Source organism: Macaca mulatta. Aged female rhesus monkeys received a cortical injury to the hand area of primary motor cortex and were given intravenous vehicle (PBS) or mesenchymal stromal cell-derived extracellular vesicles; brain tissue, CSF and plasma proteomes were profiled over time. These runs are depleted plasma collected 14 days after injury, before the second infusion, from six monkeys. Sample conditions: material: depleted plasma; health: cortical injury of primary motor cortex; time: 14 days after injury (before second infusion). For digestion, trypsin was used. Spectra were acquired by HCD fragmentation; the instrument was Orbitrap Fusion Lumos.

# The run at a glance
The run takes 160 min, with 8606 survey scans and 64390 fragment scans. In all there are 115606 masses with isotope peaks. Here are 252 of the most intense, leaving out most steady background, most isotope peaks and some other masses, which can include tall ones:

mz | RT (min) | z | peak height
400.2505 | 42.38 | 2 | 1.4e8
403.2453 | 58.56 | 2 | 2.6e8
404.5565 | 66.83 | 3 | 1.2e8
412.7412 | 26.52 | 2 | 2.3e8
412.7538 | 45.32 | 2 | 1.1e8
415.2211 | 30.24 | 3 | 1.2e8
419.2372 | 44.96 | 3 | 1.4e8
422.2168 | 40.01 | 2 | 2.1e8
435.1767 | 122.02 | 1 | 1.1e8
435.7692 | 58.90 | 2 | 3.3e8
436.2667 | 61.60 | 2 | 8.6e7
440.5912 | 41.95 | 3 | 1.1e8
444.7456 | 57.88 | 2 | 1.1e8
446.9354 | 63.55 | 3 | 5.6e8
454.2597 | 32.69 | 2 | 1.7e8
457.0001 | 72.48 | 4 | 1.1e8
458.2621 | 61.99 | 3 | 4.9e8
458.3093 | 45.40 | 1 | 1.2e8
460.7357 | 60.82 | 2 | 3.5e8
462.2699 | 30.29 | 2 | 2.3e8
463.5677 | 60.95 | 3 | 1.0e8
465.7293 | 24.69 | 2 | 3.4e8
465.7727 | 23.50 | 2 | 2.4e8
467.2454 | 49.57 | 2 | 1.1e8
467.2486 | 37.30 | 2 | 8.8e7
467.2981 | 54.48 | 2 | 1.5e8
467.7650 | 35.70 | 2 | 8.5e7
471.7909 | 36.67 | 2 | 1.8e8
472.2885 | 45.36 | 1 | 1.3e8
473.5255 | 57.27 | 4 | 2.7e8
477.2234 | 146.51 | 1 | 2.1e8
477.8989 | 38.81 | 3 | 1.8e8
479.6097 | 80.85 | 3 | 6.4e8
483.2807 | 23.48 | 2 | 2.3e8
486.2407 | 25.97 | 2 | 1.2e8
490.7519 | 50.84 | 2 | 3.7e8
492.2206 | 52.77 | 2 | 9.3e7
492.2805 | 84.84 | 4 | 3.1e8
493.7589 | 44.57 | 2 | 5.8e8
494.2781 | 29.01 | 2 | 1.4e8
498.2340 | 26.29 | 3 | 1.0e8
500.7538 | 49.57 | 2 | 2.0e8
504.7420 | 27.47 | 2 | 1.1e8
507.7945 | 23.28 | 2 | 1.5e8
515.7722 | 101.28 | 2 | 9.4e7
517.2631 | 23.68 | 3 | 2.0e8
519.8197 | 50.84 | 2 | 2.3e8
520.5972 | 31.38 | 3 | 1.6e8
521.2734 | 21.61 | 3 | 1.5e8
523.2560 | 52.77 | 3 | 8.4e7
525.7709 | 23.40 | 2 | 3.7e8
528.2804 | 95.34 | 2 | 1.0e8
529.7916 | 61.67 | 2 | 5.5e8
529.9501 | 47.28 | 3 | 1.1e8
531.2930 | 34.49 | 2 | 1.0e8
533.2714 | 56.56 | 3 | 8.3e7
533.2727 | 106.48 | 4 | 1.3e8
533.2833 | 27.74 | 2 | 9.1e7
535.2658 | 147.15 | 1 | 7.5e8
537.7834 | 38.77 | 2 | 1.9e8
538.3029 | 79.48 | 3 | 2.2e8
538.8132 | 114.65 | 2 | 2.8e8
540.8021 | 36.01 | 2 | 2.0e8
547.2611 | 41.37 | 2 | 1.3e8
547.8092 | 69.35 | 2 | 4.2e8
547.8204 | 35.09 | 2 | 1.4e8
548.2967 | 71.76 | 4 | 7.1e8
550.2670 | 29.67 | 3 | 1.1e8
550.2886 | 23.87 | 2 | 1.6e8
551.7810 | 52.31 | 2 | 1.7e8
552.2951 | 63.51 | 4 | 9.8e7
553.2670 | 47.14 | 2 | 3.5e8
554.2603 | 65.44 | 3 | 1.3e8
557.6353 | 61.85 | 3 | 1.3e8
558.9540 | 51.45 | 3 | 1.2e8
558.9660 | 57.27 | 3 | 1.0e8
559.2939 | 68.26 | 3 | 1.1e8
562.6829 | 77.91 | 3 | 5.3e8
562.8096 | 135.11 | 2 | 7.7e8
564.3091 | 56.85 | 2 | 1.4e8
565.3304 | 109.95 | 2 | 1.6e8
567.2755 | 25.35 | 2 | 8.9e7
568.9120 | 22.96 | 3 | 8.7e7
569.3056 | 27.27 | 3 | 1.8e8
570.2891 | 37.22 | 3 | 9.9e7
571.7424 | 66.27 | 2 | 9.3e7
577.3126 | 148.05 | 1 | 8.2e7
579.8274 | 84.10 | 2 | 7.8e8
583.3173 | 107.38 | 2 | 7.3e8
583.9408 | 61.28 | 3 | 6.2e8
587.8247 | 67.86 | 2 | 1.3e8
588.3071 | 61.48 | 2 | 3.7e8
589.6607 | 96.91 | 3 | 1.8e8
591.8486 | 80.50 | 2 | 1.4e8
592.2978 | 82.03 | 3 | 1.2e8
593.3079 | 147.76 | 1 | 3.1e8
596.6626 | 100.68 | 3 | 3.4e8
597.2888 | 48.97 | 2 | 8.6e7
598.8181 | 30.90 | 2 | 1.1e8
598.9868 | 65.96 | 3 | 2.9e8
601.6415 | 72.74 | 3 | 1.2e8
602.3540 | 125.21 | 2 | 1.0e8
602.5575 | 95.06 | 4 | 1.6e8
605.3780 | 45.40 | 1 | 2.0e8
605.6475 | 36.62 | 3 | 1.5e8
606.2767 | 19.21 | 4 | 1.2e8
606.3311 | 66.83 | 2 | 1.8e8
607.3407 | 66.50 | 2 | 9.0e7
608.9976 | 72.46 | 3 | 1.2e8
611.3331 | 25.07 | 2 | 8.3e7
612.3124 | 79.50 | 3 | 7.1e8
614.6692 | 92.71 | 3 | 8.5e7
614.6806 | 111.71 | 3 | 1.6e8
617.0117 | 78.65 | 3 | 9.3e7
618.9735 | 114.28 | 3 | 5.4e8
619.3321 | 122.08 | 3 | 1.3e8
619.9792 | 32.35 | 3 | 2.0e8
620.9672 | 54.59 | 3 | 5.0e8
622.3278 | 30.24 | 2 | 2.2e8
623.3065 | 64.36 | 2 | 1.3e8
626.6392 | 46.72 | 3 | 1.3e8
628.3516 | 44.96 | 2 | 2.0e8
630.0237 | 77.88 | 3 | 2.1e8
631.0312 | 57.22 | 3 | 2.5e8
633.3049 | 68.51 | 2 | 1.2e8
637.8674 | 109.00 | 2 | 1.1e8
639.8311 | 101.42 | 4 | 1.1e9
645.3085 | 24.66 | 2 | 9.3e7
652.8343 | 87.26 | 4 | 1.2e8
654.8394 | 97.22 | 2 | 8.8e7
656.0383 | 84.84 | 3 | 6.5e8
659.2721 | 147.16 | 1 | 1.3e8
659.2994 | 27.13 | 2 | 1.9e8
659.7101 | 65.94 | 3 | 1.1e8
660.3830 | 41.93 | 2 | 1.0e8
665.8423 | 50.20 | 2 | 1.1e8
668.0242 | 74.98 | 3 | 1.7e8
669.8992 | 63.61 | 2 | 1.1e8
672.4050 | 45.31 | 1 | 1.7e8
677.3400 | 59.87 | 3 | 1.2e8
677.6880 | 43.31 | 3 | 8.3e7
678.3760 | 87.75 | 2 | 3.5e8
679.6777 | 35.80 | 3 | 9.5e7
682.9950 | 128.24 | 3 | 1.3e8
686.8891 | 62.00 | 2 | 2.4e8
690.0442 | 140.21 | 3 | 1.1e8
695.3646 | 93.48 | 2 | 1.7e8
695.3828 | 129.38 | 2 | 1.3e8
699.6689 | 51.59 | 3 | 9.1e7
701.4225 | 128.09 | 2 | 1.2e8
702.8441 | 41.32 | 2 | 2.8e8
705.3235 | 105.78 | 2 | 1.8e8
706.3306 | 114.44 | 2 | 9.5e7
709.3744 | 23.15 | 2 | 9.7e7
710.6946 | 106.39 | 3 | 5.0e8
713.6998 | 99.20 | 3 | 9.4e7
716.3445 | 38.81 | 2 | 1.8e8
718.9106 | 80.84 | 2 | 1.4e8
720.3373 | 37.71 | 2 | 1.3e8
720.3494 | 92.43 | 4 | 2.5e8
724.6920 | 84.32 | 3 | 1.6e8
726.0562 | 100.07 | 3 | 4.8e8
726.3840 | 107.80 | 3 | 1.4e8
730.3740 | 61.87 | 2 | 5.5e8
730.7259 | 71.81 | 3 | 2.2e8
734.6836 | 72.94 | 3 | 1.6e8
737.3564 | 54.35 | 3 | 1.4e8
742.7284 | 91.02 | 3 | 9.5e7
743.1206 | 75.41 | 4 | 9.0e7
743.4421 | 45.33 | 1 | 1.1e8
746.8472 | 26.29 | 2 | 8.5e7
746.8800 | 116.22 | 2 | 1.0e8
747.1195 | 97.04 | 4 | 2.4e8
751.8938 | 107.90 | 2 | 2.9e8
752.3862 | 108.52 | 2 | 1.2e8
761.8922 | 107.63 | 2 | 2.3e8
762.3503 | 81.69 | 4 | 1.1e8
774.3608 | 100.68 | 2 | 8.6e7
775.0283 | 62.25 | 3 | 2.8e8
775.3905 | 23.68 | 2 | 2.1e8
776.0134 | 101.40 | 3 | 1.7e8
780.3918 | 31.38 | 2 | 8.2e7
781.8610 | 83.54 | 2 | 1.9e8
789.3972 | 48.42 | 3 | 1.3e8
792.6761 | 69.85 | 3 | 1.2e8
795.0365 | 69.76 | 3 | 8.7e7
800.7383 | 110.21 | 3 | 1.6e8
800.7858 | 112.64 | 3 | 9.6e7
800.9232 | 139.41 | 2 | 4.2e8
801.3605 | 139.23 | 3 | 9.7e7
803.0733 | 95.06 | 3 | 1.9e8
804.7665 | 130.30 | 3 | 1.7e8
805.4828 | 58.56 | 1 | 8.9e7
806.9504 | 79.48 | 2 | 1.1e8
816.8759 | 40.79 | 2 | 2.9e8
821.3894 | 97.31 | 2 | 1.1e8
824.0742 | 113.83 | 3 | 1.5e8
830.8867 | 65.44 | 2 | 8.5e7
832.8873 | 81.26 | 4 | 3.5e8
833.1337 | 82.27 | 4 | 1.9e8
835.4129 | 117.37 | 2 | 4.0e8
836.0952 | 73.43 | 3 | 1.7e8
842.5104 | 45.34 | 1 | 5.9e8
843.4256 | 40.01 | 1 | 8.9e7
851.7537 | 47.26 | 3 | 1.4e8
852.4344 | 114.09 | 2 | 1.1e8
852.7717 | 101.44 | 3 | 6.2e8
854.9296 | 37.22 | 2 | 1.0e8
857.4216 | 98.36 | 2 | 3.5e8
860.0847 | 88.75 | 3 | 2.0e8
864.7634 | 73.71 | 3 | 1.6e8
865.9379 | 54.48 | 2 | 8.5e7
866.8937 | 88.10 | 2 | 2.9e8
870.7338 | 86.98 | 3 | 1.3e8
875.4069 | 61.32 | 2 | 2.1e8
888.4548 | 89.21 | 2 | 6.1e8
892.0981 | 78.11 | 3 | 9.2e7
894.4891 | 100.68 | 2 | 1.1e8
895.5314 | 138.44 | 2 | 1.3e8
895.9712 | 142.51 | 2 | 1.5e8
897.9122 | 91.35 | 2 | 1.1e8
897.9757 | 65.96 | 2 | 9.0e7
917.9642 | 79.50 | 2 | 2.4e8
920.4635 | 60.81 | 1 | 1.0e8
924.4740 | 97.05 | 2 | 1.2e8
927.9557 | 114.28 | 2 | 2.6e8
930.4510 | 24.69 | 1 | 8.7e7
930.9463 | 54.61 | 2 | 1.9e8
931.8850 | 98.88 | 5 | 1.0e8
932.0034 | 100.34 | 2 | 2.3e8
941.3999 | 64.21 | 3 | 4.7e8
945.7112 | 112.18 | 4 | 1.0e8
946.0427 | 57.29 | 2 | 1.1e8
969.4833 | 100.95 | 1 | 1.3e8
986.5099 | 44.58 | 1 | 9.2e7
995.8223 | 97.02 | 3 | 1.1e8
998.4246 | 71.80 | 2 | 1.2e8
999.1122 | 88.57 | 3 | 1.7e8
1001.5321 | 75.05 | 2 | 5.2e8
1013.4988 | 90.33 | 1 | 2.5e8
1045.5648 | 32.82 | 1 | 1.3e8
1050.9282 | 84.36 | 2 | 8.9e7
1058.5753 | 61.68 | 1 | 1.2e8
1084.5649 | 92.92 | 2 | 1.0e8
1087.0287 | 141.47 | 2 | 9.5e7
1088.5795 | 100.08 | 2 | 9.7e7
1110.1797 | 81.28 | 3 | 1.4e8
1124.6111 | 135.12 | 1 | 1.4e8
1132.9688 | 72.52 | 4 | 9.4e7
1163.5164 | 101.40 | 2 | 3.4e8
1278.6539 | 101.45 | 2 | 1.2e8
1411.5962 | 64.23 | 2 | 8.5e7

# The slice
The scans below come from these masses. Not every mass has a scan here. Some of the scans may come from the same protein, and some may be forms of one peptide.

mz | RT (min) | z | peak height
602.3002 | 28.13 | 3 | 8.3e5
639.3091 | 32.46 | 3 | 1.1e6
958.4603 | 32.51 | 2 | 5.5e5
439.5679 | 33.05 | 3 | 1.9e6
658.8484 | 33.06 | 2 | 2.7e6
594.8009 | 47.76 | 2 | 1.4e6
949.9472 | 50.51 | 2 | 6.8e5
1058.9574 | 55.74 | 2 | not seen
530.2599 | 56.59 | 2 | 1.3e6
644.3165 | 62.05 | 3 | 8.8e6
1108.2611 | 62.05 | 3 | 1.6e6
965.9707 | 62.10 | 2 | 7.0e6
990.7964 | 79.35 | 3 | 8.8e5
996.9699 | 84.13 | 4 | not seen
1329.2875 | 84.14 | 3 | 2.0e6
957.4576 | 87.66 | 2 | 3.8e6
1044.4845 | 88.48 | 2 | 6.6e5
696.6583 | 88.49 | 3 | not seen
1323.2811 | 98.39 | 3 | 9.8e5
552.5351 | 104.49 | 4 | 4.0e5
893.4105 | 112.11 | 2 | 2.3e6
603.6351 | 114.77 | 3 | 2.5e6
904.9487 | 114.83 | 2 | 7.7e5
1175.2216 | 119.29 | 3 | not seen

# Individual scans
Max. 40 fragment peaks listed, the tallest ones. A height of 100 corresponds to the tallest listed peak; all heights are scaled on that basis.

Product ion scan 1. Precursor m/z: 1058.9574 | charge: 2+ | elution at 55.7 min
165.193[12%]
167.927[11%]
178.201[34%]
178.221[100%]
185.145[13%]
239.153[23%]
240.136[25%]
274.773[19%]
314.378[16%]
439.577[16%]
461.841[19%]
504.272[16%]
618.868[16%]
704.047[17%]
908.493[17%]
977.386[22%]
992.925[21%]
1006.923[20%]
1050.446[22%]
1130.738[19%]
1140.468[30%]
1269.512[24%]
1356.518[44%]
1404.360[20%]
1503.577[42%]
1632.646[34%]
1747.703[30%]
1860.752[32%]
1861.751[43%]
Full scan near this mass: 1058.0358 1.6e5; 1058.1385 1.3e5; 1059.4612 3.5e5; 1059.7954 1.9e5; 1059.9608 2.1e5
Fragment annotation:
977.386  y8
1140.468  y9
1269.512  y10
1356.518  y11
1503.577  y12
1632.646  y13
1747.703  y14
1860.752  y15
239.153  b2-H2O
240.136  b2-NH3
1050.446  precursor-NH3^2
1861.751  y15 iso1
Putative peptide: KQLDEFSEYMRTHGC(+57.02)ES (prob. 99%)

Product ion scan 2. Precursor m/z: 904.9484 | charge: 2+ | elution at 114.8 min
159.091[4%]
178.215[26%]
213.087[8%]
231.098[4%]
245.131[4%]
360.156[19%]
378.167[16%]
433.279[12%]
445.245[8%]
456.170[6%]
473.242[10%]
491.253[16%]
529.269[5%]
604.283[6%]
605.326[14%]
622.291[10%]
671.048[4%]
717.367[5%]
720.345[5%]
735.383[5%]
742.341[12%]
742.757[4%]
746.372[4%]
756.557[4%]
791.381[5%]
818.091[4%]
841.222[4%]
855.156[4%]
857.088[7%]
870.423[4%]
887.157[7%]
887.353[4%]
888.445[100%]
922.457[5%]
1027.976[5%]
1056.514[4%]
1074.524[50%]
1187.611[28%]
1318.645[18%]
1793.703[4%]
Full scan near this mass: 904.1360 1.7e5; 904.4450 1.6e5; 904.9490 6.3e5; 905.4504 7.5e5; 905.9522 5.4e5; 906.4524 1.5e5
Fragment annotation:
433.279  y4
605.326  y6
888.445  y9
1074.524  y10
1187.611  y11
1318.645  y12
231.098  b2
378.167  b3
491.253  b4
622.291  b5
735.383  b6
1056.514  y10-H2O
213.087  b2-H2O
360.156  b3-H2O
473.242  b4-H2O
604.283  b5-H2O
717.367  b6-H2O
245.131  int(LM)
159.091  immonium W
Putative peptide: ETFLMLWPADGDASKK (prob. 99%)

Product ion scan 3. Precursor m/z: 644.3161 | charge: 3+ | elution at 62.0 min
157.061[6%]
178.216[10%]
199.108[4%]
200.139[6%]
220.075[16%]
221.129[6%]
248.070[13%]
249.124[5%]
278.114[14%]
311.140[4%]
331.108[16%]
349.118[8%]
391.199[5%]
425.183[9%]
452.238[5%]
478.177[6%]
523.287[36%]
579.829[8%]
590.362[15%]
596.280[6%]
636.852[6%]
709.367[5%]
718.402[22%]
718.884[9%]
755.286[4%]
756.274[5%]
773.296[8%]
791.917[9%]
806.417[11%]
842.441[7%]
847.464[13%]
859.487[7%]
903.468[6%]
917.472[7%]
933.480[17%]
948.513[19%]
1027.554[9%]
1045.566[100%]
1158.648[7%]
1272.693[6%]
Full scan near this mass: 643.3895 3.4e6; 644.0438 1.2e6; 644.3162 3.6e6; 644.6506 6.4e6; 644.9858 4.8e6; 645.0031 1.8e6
Fragment annotation:
590.362  y5
847.464  y7
948.513  y8
1045.566  y9
523.287  y9^2
1158.648  y10
579.829  y10^2
1272.693  y11
636.852  y11^2
791.917  y13^2
842.441  y14^2
248.070  b2
349.118  b3
773.296  b6
200.139  y3-NH3^2
1027.554  y9-H2O
331.108  b3-H2O
478.177  b4-H2O
755.286  b6-H2O
756.274  b6-NH3
220.075  a2
199.108  int(PT)
221.129  int(TF-CO)
249.124  int(TF)
278.114  int(YN)
311.140  int(FY)
391.199  int(YNL)
425.183  int(FYN)
Putative peptide: C(+57.02)STFYNLPTEQSSLRK (prob. 99%)

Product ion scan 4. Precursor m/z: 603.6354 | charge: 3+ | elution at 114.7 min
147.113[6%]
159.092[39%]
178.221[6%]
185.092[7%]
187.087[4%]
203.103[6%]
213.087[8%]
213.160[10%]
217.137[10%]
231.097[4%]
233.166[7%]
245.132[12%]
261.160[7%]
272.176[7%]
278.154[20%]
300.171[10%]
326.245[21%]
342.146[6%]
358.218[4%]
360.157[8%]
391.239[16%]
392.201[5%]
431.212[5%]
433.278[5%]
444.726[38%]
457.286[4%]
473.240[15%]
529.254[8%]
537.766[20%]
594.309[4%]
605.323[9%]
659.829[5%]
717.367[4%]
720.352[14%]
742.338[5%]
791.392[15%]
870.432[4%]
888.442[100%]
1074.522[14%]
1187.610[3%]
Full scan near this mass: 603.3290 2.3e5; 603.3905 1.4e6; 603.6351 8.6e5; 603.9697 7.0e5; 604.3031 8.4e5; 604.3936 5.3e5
The same neutral mass as scan 2, in a different charge state and at about the same time. The peaks in common include that scan's b2, y4, y6, y9, y10 and y11.
Fragment annotation:
147.113  y1
433.278  y4
605.323  y6
720.352  y7
791.392  y8
888.442  y9
444.726  y9^2
1074.522  y10
537.766  y10^2
1187.610  y11
594.309  y11^2
659.829  y12^2
231.097  b2
870.432  y9-H2O
529.254  y10-NH3^2
213.087  b2-H2O
360.157  b3-H2O
473.240  b4-H2O
717.367  b6-H2O
203.103  a2
217.137  int(LM-CO)
233.166  int(FL-CO)
245.132  int(LM)
261.160  int(FL)
272.176  int(LW-CO)
300.171  int(LW)
358.218  int(LML)
392.201  int(FLM)
431.212  int(MLW)
159.092  immonium W
Putative peptide: ETFLMLWPADGDASKK (prob. 99%)

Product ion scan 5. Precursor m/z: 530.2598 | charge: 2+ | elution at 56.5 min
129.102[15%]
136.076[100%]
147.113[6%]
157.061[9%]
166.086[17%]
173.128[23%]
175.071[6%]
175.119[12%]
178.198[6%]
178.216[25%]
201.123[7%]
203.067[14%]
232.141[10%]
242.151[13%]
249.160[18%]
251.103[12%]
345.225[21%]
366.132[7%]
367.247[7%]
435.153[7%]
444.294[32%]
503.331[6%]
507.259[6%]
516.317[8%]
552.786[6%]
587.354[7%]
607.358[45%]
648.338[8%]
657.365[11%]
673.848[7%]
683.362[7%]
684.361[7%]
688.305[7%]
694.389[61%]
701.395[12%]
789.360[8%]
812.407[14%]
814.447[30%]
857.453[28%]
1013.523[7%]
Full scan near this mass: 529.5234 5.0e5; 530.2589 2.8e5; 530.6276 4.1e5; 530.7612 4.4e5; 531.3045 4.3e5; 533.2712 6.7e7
Fragment annotation:
175.119  y1
232.141  y2
345.225  y3
444.294  y4
607.358  y5
694.389  y6
857.453  y7
203.067  b2
366.132  b3
435.153  b4-H2O
175.071  a2
251.103  int(YS)
136.076  immonium Y
Putative peptide: SDYSYVLGR (prob. 99%)
Likely also present: MRPSTDTITVTVENSHGLR, 4+, precursor 529.27. Ions: y6 683.362, b6 688.305, b7 789.360, y7 812.407

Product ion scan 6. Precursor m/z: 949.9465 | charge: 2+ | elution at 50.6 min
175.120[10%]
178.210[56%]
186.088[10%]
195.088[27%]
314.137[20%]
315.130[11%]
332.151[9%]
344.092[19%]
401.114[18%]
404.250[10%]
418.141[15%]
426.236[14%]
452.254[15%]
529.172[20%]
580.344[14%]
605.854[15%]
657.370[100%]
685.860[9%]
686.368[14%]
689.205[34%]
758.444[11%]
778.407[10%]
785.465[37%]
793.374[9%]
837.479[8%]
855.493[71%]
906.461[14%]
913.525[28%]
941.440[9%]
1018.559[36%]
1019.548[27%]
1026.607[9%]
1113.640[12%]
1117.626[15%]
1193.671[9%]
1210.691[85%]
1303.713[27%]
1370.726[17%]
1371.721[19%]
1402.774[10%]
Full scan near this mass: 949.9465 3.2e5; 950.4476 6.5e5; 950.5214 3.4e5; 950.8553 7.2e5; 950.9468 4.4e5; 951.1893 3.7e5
Fragment annotation:
175.120  y1
657.370  y6
785.465  y7
913.525  y8
1026.607  y9
1113.640  y10
1210.691  y11
605.854  y11^2
1370.726  y12
685.860  y12^2
778.407  y14^2
344.092  b3
401.114  b4
529.172  b5
689.205  b6
1193.671  y11-NH3
941.440  precursor-NH3^2
186.088  int(GQ)
315.130  int(EGQ)
426.236  int(PSLQ)
686.368  y12^2 iso1
1371.721  y12 iso1
Putative peptide: C(+39.99)AEGQC(+57.02)PSLQKPSGQLR (prob. 70%); else anything else (prob. 30%)

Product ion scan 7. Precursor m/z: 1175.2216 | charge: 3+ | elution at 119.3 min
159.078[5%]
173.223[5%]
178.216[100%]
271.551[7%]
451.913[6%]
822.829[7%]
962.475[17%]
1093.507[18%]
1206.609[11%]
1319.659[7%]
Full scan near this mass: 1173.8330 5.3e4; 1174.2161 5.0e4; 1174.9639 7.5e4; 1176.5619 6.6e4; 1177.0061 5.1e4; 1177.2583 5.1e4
Fragment annotation:
962.475  y8
1093.507  y9
1206.609  y10
1319.659  y11
Putative peptide: FISHATC(+57.02)HDSLGLQEQESYLIMGQTSDLWR as its M+1 isotope (prob. 60%); else anything else (prob. 40%)

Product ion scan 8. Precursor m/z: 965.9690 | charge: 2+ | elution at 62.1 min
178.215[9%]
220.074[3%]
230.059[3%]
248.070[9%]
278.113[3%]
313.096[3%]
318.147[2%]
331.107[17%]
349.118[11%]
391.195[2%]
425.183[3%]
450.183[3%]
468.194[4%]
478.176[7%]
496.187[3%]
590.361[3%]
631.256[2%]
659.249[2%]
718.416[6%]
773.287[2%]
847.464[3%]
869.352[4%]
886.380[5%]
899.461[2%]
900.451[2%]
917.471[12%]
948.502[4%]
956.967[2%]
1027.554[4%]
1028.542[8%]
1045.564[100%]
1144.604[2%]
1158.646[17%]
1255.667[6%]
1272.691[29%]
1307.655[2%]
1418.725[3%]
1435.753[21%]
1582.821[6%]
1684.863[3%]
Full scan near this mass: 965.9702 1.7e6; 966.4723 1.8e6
Same neutral mass as scan 3, in a different charge state and at about the same time. Shared peaks include scan 3's b3, b6, y5, y7, y8, y9, y10 and y11.
Fragment annotation:
590.361  y5
718.416  y6
847.464  y7
948.502  y8
1045.564  y9
1158.646  y10
1272.691  y11
1435.753  y12
1582.821  y13
248.070  b2
349.118  b3
496.187  b4
659.249  b5
773.287  b6
886.380  b7
1027.554  y9-H2O
1028.542  y9-NH3
1255.667  y11-NH3
1418.725  y12-NH3
230.059  b2-H2O
331.107  b3-H2O
478.176  b4-H2O
869.352  b7-NH3
220.074  a2
468.194  a4
631.256  a5
956.967  precursor-H2O^2
278.113  int(YN)
391.195  int(YNL)
425.183  int(FYN)
Putative peptide: C(+57.02)STFYNLPTEQSSLRK (prob. 99%)

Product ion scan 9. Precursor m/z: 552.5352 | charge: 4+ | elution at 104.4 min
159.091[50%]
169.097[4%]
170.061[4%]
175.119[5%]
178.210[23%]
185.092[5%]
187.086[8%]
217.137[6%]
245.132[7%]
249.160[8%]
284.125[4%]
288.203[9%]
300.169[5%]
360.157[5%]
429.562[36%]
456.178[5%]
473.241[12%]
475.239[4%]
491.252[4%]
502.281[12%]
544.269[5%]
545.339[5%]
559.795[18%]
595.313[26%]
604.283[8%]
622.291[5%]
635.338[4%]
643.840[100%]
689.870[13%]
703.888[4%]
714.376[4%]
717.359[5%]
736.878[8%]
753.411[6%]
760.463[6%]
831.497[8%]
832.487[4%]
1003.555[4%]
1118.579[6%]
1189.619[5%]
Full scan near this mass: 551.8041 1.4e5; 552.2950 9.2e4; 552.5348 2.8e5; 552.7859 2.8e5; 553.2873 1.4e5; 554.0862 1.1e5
Compared with scan 4, the neutral mass is about 398.23 Da heavier. Shifted by that mass, divided by the ion's charge: scan 4's y1 to 545.339 (y4 here), y6 to 1003.555 (y9 here), y7 to 1118.579 (y10 here), y8 to 1189.619 (y11 here), y9^2 to 643.840 (y12^2 here).
Fragment annotation:
175.119  y1
288.203  y2
545.339  y4
760.463  y6
1003.555  y9
502.281  y9^2
1118.579  y10
559.795  y10^2
1189.619  y11
595.313  y11^2
643.840  y12^2
429.562  y12^3
736.878  y13^2
491.252  b4
622.291  b5
360.157  b3-H2O
473.241  b4-H2O
604.283  b5-H2O
717.359  b6-H2O
169.097  int(PA)
217.137  int(LM-CO)
245.132  int(LM)
284.125  int(PAD)
300.169  int(LW)
159.091  immonium W
Putative peptide: ETFLMLWPADGDASKKELR (prob. 99%)

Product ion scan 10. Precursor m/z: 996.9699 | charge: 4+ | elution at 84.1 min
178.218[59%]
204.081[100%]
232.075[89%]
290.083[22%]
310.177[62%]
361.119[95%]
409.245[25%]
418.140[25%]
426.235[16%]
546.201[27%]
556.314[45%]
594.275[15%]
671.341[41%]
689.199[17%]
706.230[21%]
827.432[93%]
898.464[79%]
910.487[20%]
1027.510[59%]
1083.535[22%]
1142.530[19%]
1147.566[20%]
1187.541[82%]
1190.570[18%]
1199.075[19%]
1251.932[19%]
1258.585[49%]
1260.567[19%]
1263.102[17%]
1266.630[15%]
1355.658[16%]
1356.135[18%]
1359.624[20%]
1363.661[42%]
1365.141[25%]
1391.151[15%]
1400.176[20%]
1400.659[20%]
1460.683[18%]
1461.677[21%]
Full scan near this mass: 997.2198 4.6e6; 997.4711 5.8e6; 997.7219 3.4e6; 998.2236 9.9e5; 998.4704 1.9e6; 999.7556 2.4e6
Fragment annotation:
310.177  y2
409.245  y3
556.314  y4
671.341  y5
827.432  y7
898.464  y8
1027.510  y9
1187.541  y10
594.275  y10^2
1258.585  y11
1359.624  y12
1460.683  y13
1363.661  y24^2
1251.932  y33^3
232.075  b2
361.119  b3
418.140  b4
546.201  b5
706.230  b6
1142.530  b20^2
1199.075  b21^2
1263.102  b22^2
689.199  b6-NH3
1391.151  b25-NH3^2
204.081  a2
290.083  int(C(+57.02)E)
426.235  int(PSLQ)
1461.677  y13 iso1
Putative peptide: C(+57.02)AEGQC(+57.02)PSLQKPSGQLRQEELQTTAC(+57.02)EAGVDFVYK (prob. 99%)

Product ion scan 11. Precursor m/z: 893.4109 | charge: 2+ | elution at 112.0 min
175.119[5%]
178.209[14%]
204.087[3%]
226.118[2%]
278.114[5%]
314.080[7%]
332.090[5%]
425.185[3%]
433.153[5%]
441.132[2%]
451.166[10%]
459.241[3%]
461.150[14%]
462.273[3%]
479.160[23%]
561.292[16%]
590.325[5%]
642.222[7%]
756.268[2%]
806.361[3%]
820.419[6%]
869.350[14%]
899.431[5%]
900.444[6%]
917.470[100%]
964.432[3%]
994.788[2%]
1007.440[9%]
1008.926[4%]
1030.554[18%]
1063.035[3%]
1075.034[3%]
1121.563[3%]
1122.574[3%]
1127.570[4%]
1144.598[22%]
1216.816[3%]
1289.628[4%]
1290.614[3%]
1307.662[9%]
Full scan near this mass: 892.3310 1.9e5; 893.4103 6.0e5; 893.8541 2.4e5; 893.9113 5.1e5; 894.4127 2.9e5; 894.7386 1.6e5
Fragment annotation:
175.119  y1
462.273  y4
590.325  y5
820.419  y7
917.470  y8
459.241  y8^2
1030.554  y9
1144.598  y10
1307.662  y11
332.090  b3
479.160  b4
642.222  b5
756.268  b6
869.350  b7
900.444  y8-NH3
1127.570  y10-NH3
314.080  b3-H2O
461.150  b4-H2O
451.166  a4
278.114  int(YN)
425.185  int(FYN)
Putative peptide: C(+39.99)STFYNLPTEQSSLR (prob. 70%); else anything else (prob. 30%)

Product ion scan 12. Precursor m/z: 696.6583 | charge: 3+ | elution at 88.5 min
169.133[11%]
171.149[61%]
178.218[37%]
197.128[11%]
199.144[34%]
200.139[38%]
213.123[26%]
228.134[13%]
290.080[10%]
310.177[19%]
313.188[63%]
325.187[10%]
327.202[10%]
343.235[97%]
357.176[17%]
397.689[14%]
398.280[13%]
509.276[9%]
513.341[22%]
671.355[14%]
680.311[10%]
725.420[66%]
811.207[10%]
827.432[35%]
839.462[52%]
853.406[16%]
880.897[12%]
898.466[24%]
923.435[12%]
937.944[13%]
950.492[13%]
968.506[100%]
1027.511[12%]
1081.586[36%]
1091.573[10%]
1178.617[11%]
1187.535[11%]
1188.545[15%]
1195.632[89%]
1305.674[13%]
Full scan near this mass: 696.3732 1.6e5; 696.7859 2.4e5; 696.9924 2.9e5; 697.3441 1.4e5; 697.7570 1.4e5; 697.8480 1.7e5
Against scan 10, this peptide measures about 1896.90 Da lighter. Shared peaks include scan 10's y2, y7, y8, y9 and y10.
Fragment annotation:
310.177  y2
827.432  y7
898.466  y8
1027.511  y9
1187.535  y10
680.311  y12^2
1188.545  y10 iso1
Putative peptide: QEELQTTAC(+57.02)EAGVDFVYK (prob. 90%)

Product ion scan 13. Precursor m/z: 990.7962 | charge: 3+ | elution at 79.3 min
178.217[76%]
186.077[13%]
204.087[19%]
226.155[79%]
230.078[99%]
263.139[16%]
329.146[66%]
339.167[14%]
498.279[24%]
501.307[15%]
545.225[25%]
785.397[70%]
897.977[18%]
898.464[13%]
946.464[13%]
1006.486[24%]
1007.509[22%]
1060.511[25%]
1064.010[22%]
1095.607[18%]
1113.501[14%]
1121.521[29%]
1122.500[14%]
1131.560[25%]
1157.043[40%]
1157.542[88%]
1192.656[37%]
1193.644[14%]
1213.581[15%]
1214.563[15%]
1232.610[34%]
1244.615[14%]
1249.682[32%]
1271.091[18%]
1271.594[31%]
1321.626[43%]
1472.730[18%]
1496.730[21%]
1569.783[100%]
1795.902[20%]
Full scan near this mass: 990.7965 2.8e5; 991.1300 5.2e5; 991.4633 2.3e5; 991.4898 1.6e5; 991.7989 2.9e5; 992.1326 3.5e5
Fragment annotation: nothing assigned
Putative peptide: no confident match

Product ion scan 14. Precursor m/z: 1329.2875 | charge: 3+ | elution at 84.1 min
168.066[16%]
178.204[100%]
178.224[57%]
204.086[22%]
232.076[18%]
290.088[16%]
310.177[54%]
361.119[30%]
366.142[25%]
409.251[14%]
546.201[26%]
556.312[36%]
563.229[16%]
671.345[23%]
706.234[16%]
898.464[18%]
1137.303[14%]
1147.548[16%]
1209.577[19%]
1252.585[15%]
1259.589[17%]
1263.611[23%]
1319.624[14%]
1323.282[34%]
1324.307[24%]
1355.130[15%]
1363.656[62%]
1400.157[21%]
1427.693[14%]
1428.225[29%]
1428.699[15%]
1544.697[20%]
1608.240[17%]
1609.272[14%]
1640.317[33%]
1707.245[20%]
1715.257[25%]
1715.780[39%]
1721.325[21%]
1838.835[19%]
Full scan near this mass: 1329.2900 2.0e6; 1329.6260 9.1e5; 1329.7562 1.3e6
Against scan 10, this peptide measures about 0.99 Da heavier. The peaks in common include scan 10's b5, b6, y2, y3, y4, y5, y8 and y24^2. Shifted by that mass, divided by the ion's charge: that scan's b22^2 to 1263.611.
Fragment annotation:
310.177  y2
409.251  y3
556.312  y4
671.345  y5
898.464  y8
1363.656  y24^2
1427.693  y25^2
232.076  b2
361.119  b3
546.201  b5
706.234  b6
1263.611  b22^2
1400.157  b25^2
1544.697  b27^2
1715.780  b31^2
1838.835  b33^2
1355.130  y24-NH3^2
1707.245  b31-NH3^2
1323.282  precursor-H2O^3
Putative peptide: C(+57.02)AEGQC(+57.02)PSLQ(+0.98)KPSGQLRQEELQTTAC(+57.02)EAGVDFVYK (prob. 65%); else C(+57.02)AEGQC(+57.02)PSLQKPSGQLRQEELQTTAC(+57.02)EAGVDFVYK as its M+1 isotope (prob. 15%); else anything else (prob. 20%)
Either deamidation, or the instrument picked a heavier isotope.

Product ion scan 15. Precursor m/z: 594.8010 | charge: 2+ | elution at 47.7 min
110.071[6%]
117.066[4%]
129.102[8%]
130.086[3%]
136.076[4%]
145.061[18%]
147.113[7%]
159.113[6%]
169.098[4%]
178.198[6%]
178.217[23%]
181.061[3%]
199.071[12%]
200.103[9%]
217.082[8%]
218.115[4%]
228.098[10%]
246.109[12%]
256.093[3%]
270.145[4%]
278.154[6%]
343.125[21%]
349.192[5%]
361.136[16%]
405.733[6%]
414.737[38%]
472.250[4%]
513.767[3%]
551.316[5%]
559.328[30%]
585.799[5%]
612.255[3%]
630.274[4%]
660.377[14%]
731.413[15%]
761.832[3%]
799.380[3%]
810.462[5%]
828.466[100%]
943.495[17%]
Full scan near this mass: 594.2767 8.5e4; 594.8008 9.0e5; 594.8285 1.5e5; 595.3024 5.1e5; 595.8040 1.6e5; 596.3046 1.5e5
Fragment annotation:
147.113  y1
278.154  y2
349.192  y3
559.328  y5
660.377  y6
731.413  y7
828.466  y8
414.737  y8^2
943.495  y9
472.250  y9^2
145.061  b2
246.109  b3
361.136  b4
630.274  b7
129.102  y1-H2O
130.086  y1-NH3
810.462  y8-H2O
405.733  y8-H2O^2
513.767  y10-H2O^2
228.098  b3-H2O
343.125  b4-H2O
117.066  a2
218.115  a3
585.799  precursor-H2O^2
169.098  int(PA)
199.071  int(TD-H2O)
217.082  int(TD)
270.145  int(PAT)
551.316  int(PATPLA)
Putative peptide: SGTDPATPLAMK (prob. 99%)

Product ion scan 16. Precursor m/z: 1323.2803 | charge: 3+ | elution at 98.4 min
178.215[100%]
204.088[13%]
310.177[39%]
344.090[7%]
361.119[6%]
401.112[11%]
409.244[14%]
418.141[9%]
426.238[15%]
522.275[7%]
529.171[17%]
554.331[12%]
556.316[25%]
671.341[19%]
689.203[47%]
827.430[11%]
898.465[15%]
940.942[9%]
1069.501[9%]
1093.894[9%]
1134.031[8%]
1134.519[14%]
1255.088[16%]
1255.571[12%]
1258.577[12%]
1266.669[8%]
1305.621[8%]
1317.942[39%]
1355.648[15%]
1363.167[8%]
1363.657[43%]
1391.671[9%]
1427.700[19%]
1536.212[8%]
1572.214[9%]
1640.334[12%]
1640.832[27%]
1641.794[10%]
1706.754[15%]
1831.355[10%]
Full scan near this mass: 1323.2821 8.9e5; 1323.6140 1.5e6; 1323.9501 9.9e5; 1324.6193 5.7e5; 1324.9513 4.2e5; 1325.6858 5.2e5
Fragment annotation:
310.177  y2
409.244  y3
556.316  y4
671.341  y5
827.430  y7
898.465  y8
1258.577  y11
1363.657  y24^2
1427.700  y25^2
1640.334  y29^2
344.090  b3
401.112  b4
529.171  b5
689.203  b6
940.942  b17^2
1069.501  b19^2
1134.031  b20^2
1355.648  b24^2
1706.754  b31^2
361.119  int(AC(+57.02)E)
418.141  int(C(+57.02)EAG)
426.238  int(PSLQ)
554.331  int(PSLQK)
1640.832  y29^2 iso1
Putative peptide: C(+39.99)AEGQC(+57.02)PSLQKPSGQLRQEELQTTAC(+57.02)EAGVDFVYK (prob. 40%); else anything else (prob. 60%)

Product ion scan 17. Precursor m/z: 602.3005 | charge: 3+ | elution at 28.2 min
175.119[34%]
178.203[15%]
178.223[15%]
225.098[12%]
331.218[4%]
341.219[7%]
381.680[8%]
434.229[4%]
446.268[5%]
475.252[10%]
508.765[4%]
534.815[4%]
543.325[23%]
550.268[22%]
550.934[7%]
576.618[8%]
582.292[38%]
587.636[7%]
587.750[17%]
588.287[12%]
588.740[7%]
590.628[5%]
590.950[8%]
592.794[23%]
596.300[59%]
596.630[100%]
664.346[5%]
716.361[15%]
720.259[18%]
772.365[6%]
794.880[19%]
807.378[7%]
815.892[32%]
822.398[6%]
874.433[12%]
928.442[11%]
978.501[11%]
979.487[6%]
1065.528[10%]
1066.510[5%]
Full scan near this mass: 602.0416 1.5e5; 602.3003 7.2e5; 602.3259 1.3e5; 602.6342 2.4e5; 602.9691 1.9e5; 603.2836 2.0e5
Fragment annotation: nothing assigned
Putative peptide: no peptide assigned

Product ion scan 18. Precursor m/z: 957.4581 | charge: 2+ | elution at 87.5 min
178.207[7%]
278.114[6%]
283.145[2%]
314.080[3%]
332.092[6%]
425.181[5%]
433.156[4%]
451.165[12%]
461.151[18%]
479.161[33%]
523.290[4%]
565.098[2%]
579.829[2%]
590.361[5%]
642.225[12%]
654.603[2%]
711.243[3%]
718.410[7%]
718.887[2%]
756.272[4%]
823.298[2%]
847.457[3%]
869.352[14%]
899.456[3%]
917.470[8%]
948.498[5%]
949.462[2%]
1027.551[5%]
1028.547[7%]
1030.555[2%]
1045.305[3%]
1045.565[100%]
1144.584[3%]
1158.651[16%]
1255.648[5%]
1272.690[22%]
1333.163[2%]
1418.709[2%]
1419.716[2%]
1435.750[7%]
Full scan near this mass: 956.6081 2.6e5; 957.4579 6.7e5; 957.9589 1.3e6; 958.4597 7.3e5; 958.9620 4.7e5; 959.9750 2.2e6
Against scan 8, the neutral mass is about 17.02 Da lighter. Shared peaks include scan 8's y5, y6, y7, y8, y9, y10, y11 and y12. Moved by the same mass: scan 8's b3 to 332.092, b4 to 479.161, b5 to 642.225, b6 to 756.272, b7 to 869.352.
Fragment annotation:
590.361  y5
718.410  y6
847.457  y7
948.498  y8
1045.565  y9
523.290  y9^2
1158.651  y10
579.829  y10^2
1272.690  y11
1435.750  y12
332.092  b3
479.161  b4
642.225  b5
756.272  b6
869.352  b7
1027.551  y9-H2O
1028.547  y9-NH3
1255.648  y11-NH3
1418.709  y12-NH3
314.080  b3-H2O
461.151  b4-H2O
451.165  a4
278.114  int(YN)
425.181  int(FYN)
1419.716  y12-NH3 iso1
Putative peptide: C(+39.99)STFYNLPTEQSSLRK (prob. 70%); else anything else (prob. 30%)

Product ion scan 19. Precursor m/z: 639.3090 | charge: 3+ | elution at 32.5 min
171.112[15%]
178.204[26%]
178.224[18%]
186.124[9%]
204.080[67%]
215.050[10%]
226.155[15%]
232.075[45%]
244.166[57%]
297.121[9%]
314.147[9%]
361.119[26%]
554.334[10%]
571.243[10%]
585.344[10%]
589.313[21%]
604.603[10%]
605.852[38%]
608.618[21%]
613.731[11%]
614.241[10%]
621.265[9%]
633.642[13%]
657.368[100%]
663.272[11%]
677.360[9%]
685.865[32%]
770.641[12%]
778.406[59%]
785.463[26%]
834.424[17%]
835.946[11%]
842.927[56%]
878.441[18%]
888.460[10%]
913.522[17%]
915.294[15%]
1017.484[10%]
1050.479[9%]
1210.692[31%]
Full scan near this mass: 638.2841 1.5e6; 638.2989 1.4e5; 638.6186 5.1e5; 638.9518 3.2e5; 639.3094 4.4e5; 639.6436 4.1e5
Fragment annotation:
657.368  y6
785.463  y7
913.522  y8
1210.692  y11
605.852  y11^2
685.865  y12^2
778.406  y14^2
842.927  y15^2
878.441  y16^2
232.075  b2
361.119  b3
204.080  a2
226.155  int(KP)
554.334  int(PSLQK)
Putative peptide: C(+57.02)AEGQC(+57.02)PSLQKPSGQLR (prob. 99%)

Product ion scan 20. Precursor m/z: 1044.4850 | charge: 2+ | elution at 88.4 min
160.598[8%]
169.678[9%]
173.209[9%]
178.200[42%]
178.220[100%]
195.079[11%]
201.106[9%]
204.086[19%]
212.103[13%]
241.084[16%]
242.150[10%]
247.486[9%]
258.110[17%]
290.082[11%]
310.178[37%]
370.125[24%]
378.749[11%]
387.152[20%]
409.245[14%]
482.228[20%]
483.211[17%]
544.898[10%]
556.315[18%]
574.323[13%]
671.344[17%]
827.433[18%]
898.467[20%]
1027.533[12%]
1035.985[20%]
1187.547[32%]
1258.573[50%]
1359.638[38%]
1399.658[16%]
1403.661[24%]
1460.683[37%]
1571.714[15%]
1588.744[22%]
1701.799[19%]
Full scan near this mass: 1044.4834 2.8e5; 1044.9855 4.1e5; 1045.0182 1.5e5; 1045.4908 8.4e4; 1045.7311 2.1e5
Same neutral mass as scan 12, at another charge and at about the same time. Recurring here: scan 12's y2, y7, y8 and y10.
Fragment annotation:
310.178  y2
409.245  y3
556.315  y4
671.344  y5
827.433  y7
898.467  y8
1187.547  y10
1258.573  y11
1359.638  y12
1460.683  y13
1588.744  y14
1701.799  y15
258.110  b2
387.152  b3
1571.714  y14-NH3
241.084  b2-NH3
370.125  b3-NH3
482.228  b4-H2O
483.211  b4-NH3
1035.985  precursor-NH3^2
242.150  int(LQ)
290.082  int(C(+57.02)E)
Putative peptide: QEELQTTAC(+57.02)EAGVDFVYK (prob. 99%)

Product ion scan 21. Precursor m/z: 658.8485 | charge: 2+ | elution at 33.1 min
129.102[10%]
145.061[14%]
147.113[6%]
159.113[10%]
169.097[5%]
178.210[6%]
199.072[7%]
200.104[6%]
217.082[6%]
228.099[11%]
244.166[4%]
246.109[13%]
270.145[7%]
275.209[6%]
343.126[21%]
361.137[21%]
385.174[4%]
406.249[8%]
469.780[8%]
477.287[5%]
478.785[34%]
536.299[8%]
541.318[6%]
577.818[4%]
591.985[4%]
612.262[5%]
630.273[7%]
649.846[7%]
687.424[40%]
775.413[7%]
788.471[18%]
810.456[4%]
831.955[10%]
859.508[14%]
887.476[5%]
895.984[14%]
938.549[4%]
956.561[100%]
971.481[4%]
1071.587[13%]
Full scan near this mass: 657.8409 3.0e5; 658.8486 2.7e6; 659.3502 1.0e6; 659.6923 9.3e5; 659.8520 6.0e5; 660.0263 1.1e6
Compared with scan 15, this peptide measures about 128.09 Da heavier. The peaks in common include that scan's b2, b3, b4, b7 and y1. Moved by the same mass: scan 15's y2 to 406.249 (y3 here), y3 to 477.287 (y4 here), y5 to 687.424 (y6 here), y6 to 788.471 (y7 here), y7 to 859.508 (y8 here).
Fragment annotation:
147.113  y1
275.209  y2
406.249  y3
477.287  y4
687.424  y6
788.471  y7
859.508  y8
956.561  y9
478.785  y9^2
1071.587  y10
536.299  y10^2
145.061  b2
246.109  b3
361.137  b4
630.273  b7
129.102  y1-H2O
938.549  y9-H2O
469.780  y9-H2O^2
577.818  y11-H2O^2
228.099  b3-H2O
343.126  b4-H2O
612.262  b7-H2O
649.846  precursor-H2O^2
169.097  int(PA)
199.072  int(TD-H2O)
217.082  int(TD)
270.145  int(PAT)
385.174  int(TDPA)
541.318  int(PLAMK)
Putative peptide: SGTDPATPLAMKK (prob. 99%)

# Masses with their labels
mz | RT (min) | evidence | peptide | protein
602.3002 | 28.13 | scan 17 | unlabelled | -
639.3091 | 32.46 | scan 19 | C(+57.02)AEGQC(+57.02)PSLQKPSGQLR | Complement C3 (A0A1D5QCC0)
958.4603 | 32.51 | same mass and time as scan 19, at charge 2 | C(+57.02)AEGQC(+57.02)PSLQKPSGQLR | Complement C3 (A0A1D5QCC0)
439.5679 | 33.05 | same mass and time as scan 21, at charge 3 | SGTDPATPLAMKK | Complement C3 (A0A1D5QCC0)
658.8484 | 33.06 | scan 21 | SGTDPATPLAMKK | Complement C3 (A0A1D5QCC0)
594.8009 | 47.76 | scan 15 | SGTDPATPLAMK | Complement C3 (A0A1D5QCC0)
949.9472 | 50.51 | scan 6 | C(+39.99)AEGQC(+57.02)PSLQKPSGQLR (uncertain) | Complement C3 (A0A1D5QCC0), if the peptide is right
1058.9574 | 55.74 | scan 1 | KQLDEFSEYMRTHGC(+57.02)ES | Complement C3 (A0A1D5QCC0)
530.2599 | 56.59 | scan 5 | SDYSYVLGR | Complement C3 (A0A1D5QCC0)
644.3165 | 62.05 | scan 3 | C(+57.02)STFYNLPTEQSSLRK | Complement C3 (A0A1D5QCC0)
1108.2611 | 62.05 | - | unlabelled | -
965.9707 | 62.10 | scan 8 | C(+57.02)STFYNLPTEQSSLRK | Complement C3 (A0A1D5QCC0)
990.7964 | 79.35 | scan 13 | unlabelled | -
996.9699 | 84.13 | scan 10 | C(+57.02)AEGQC(+57.02)PSLQKPSGQLRQEELQTTAC(+57.02)EAGVDFVYK | Complement C3 (A0A1D5QCC0)
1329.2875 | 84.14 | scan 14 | C(+57.02)AEGQC(+57.02)PSLQ(+0.98)KPSGQLRQEELQTTAC(+57.02)EAGVDFVYK (uncertain) | Complement C3 (A0A1D5QCC0), if the peptide is right
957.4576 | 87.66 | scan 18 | C(+39.99)STFYNLPTEQSSLRK (uncertain) | Complement C3 (A0A1D5QCC0), if the peptide is right
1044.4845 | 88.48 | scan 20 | QEELQTTAC(+57.02)EAGVDFVYK | Complement C3 (A0A1D5QCC0)
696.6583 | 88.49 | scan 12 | QEELQTTAC(+57.02)EAGVDFVYK | Complement C3 (A0A1D5QCC0)
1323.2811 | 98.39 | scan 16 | C(+39.99)AEGQC(+57.02)PSLQKPSGQLRQEELQTTAC(+57.02)EAGVDFVYK (only a guess) | Complement C3 (A0A1D5QCC0), if the peptide is right
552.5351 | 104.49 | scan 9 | ETFLMLWPADGDASKKELR | Complement C3 (A0A1D5QCC0)
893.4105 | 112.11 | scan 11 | C(+39.99)STFYNLPTEQSSLR (uncertain) | Complement C3 (A0A1D5QCC0), if the peptide is right
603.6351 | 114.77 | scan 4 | ETFLMLWPADGDASKK | Complement C3 (A0A1D5QCC0)
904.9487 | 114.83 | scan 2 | ETFLMLWPADGDASKK | Complement C3 (A0A1D5QCC0)
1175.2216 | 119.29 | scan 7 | FISHATC(+57.02)HDSLGLQEQESYLIMGQTSDLWR as its M+1 isotope (uncertain) | Complement C3 (A0A1D5QCC0), if the peptide is right

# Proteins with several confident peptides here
- Scans 1, 2, 3, 4, 5, 8, 9, 10, 12, 15, 19, 20 and 21: 10 peptides of Complement C3 (LOC714514, A0A1D5QCC0). These scans cover residues 1573-1588, 1597-1631, 1658-1670 and 1703-1747 of its 1747 residues. Scans 6, 7, 11, 14, 16 and 18 may belong here too.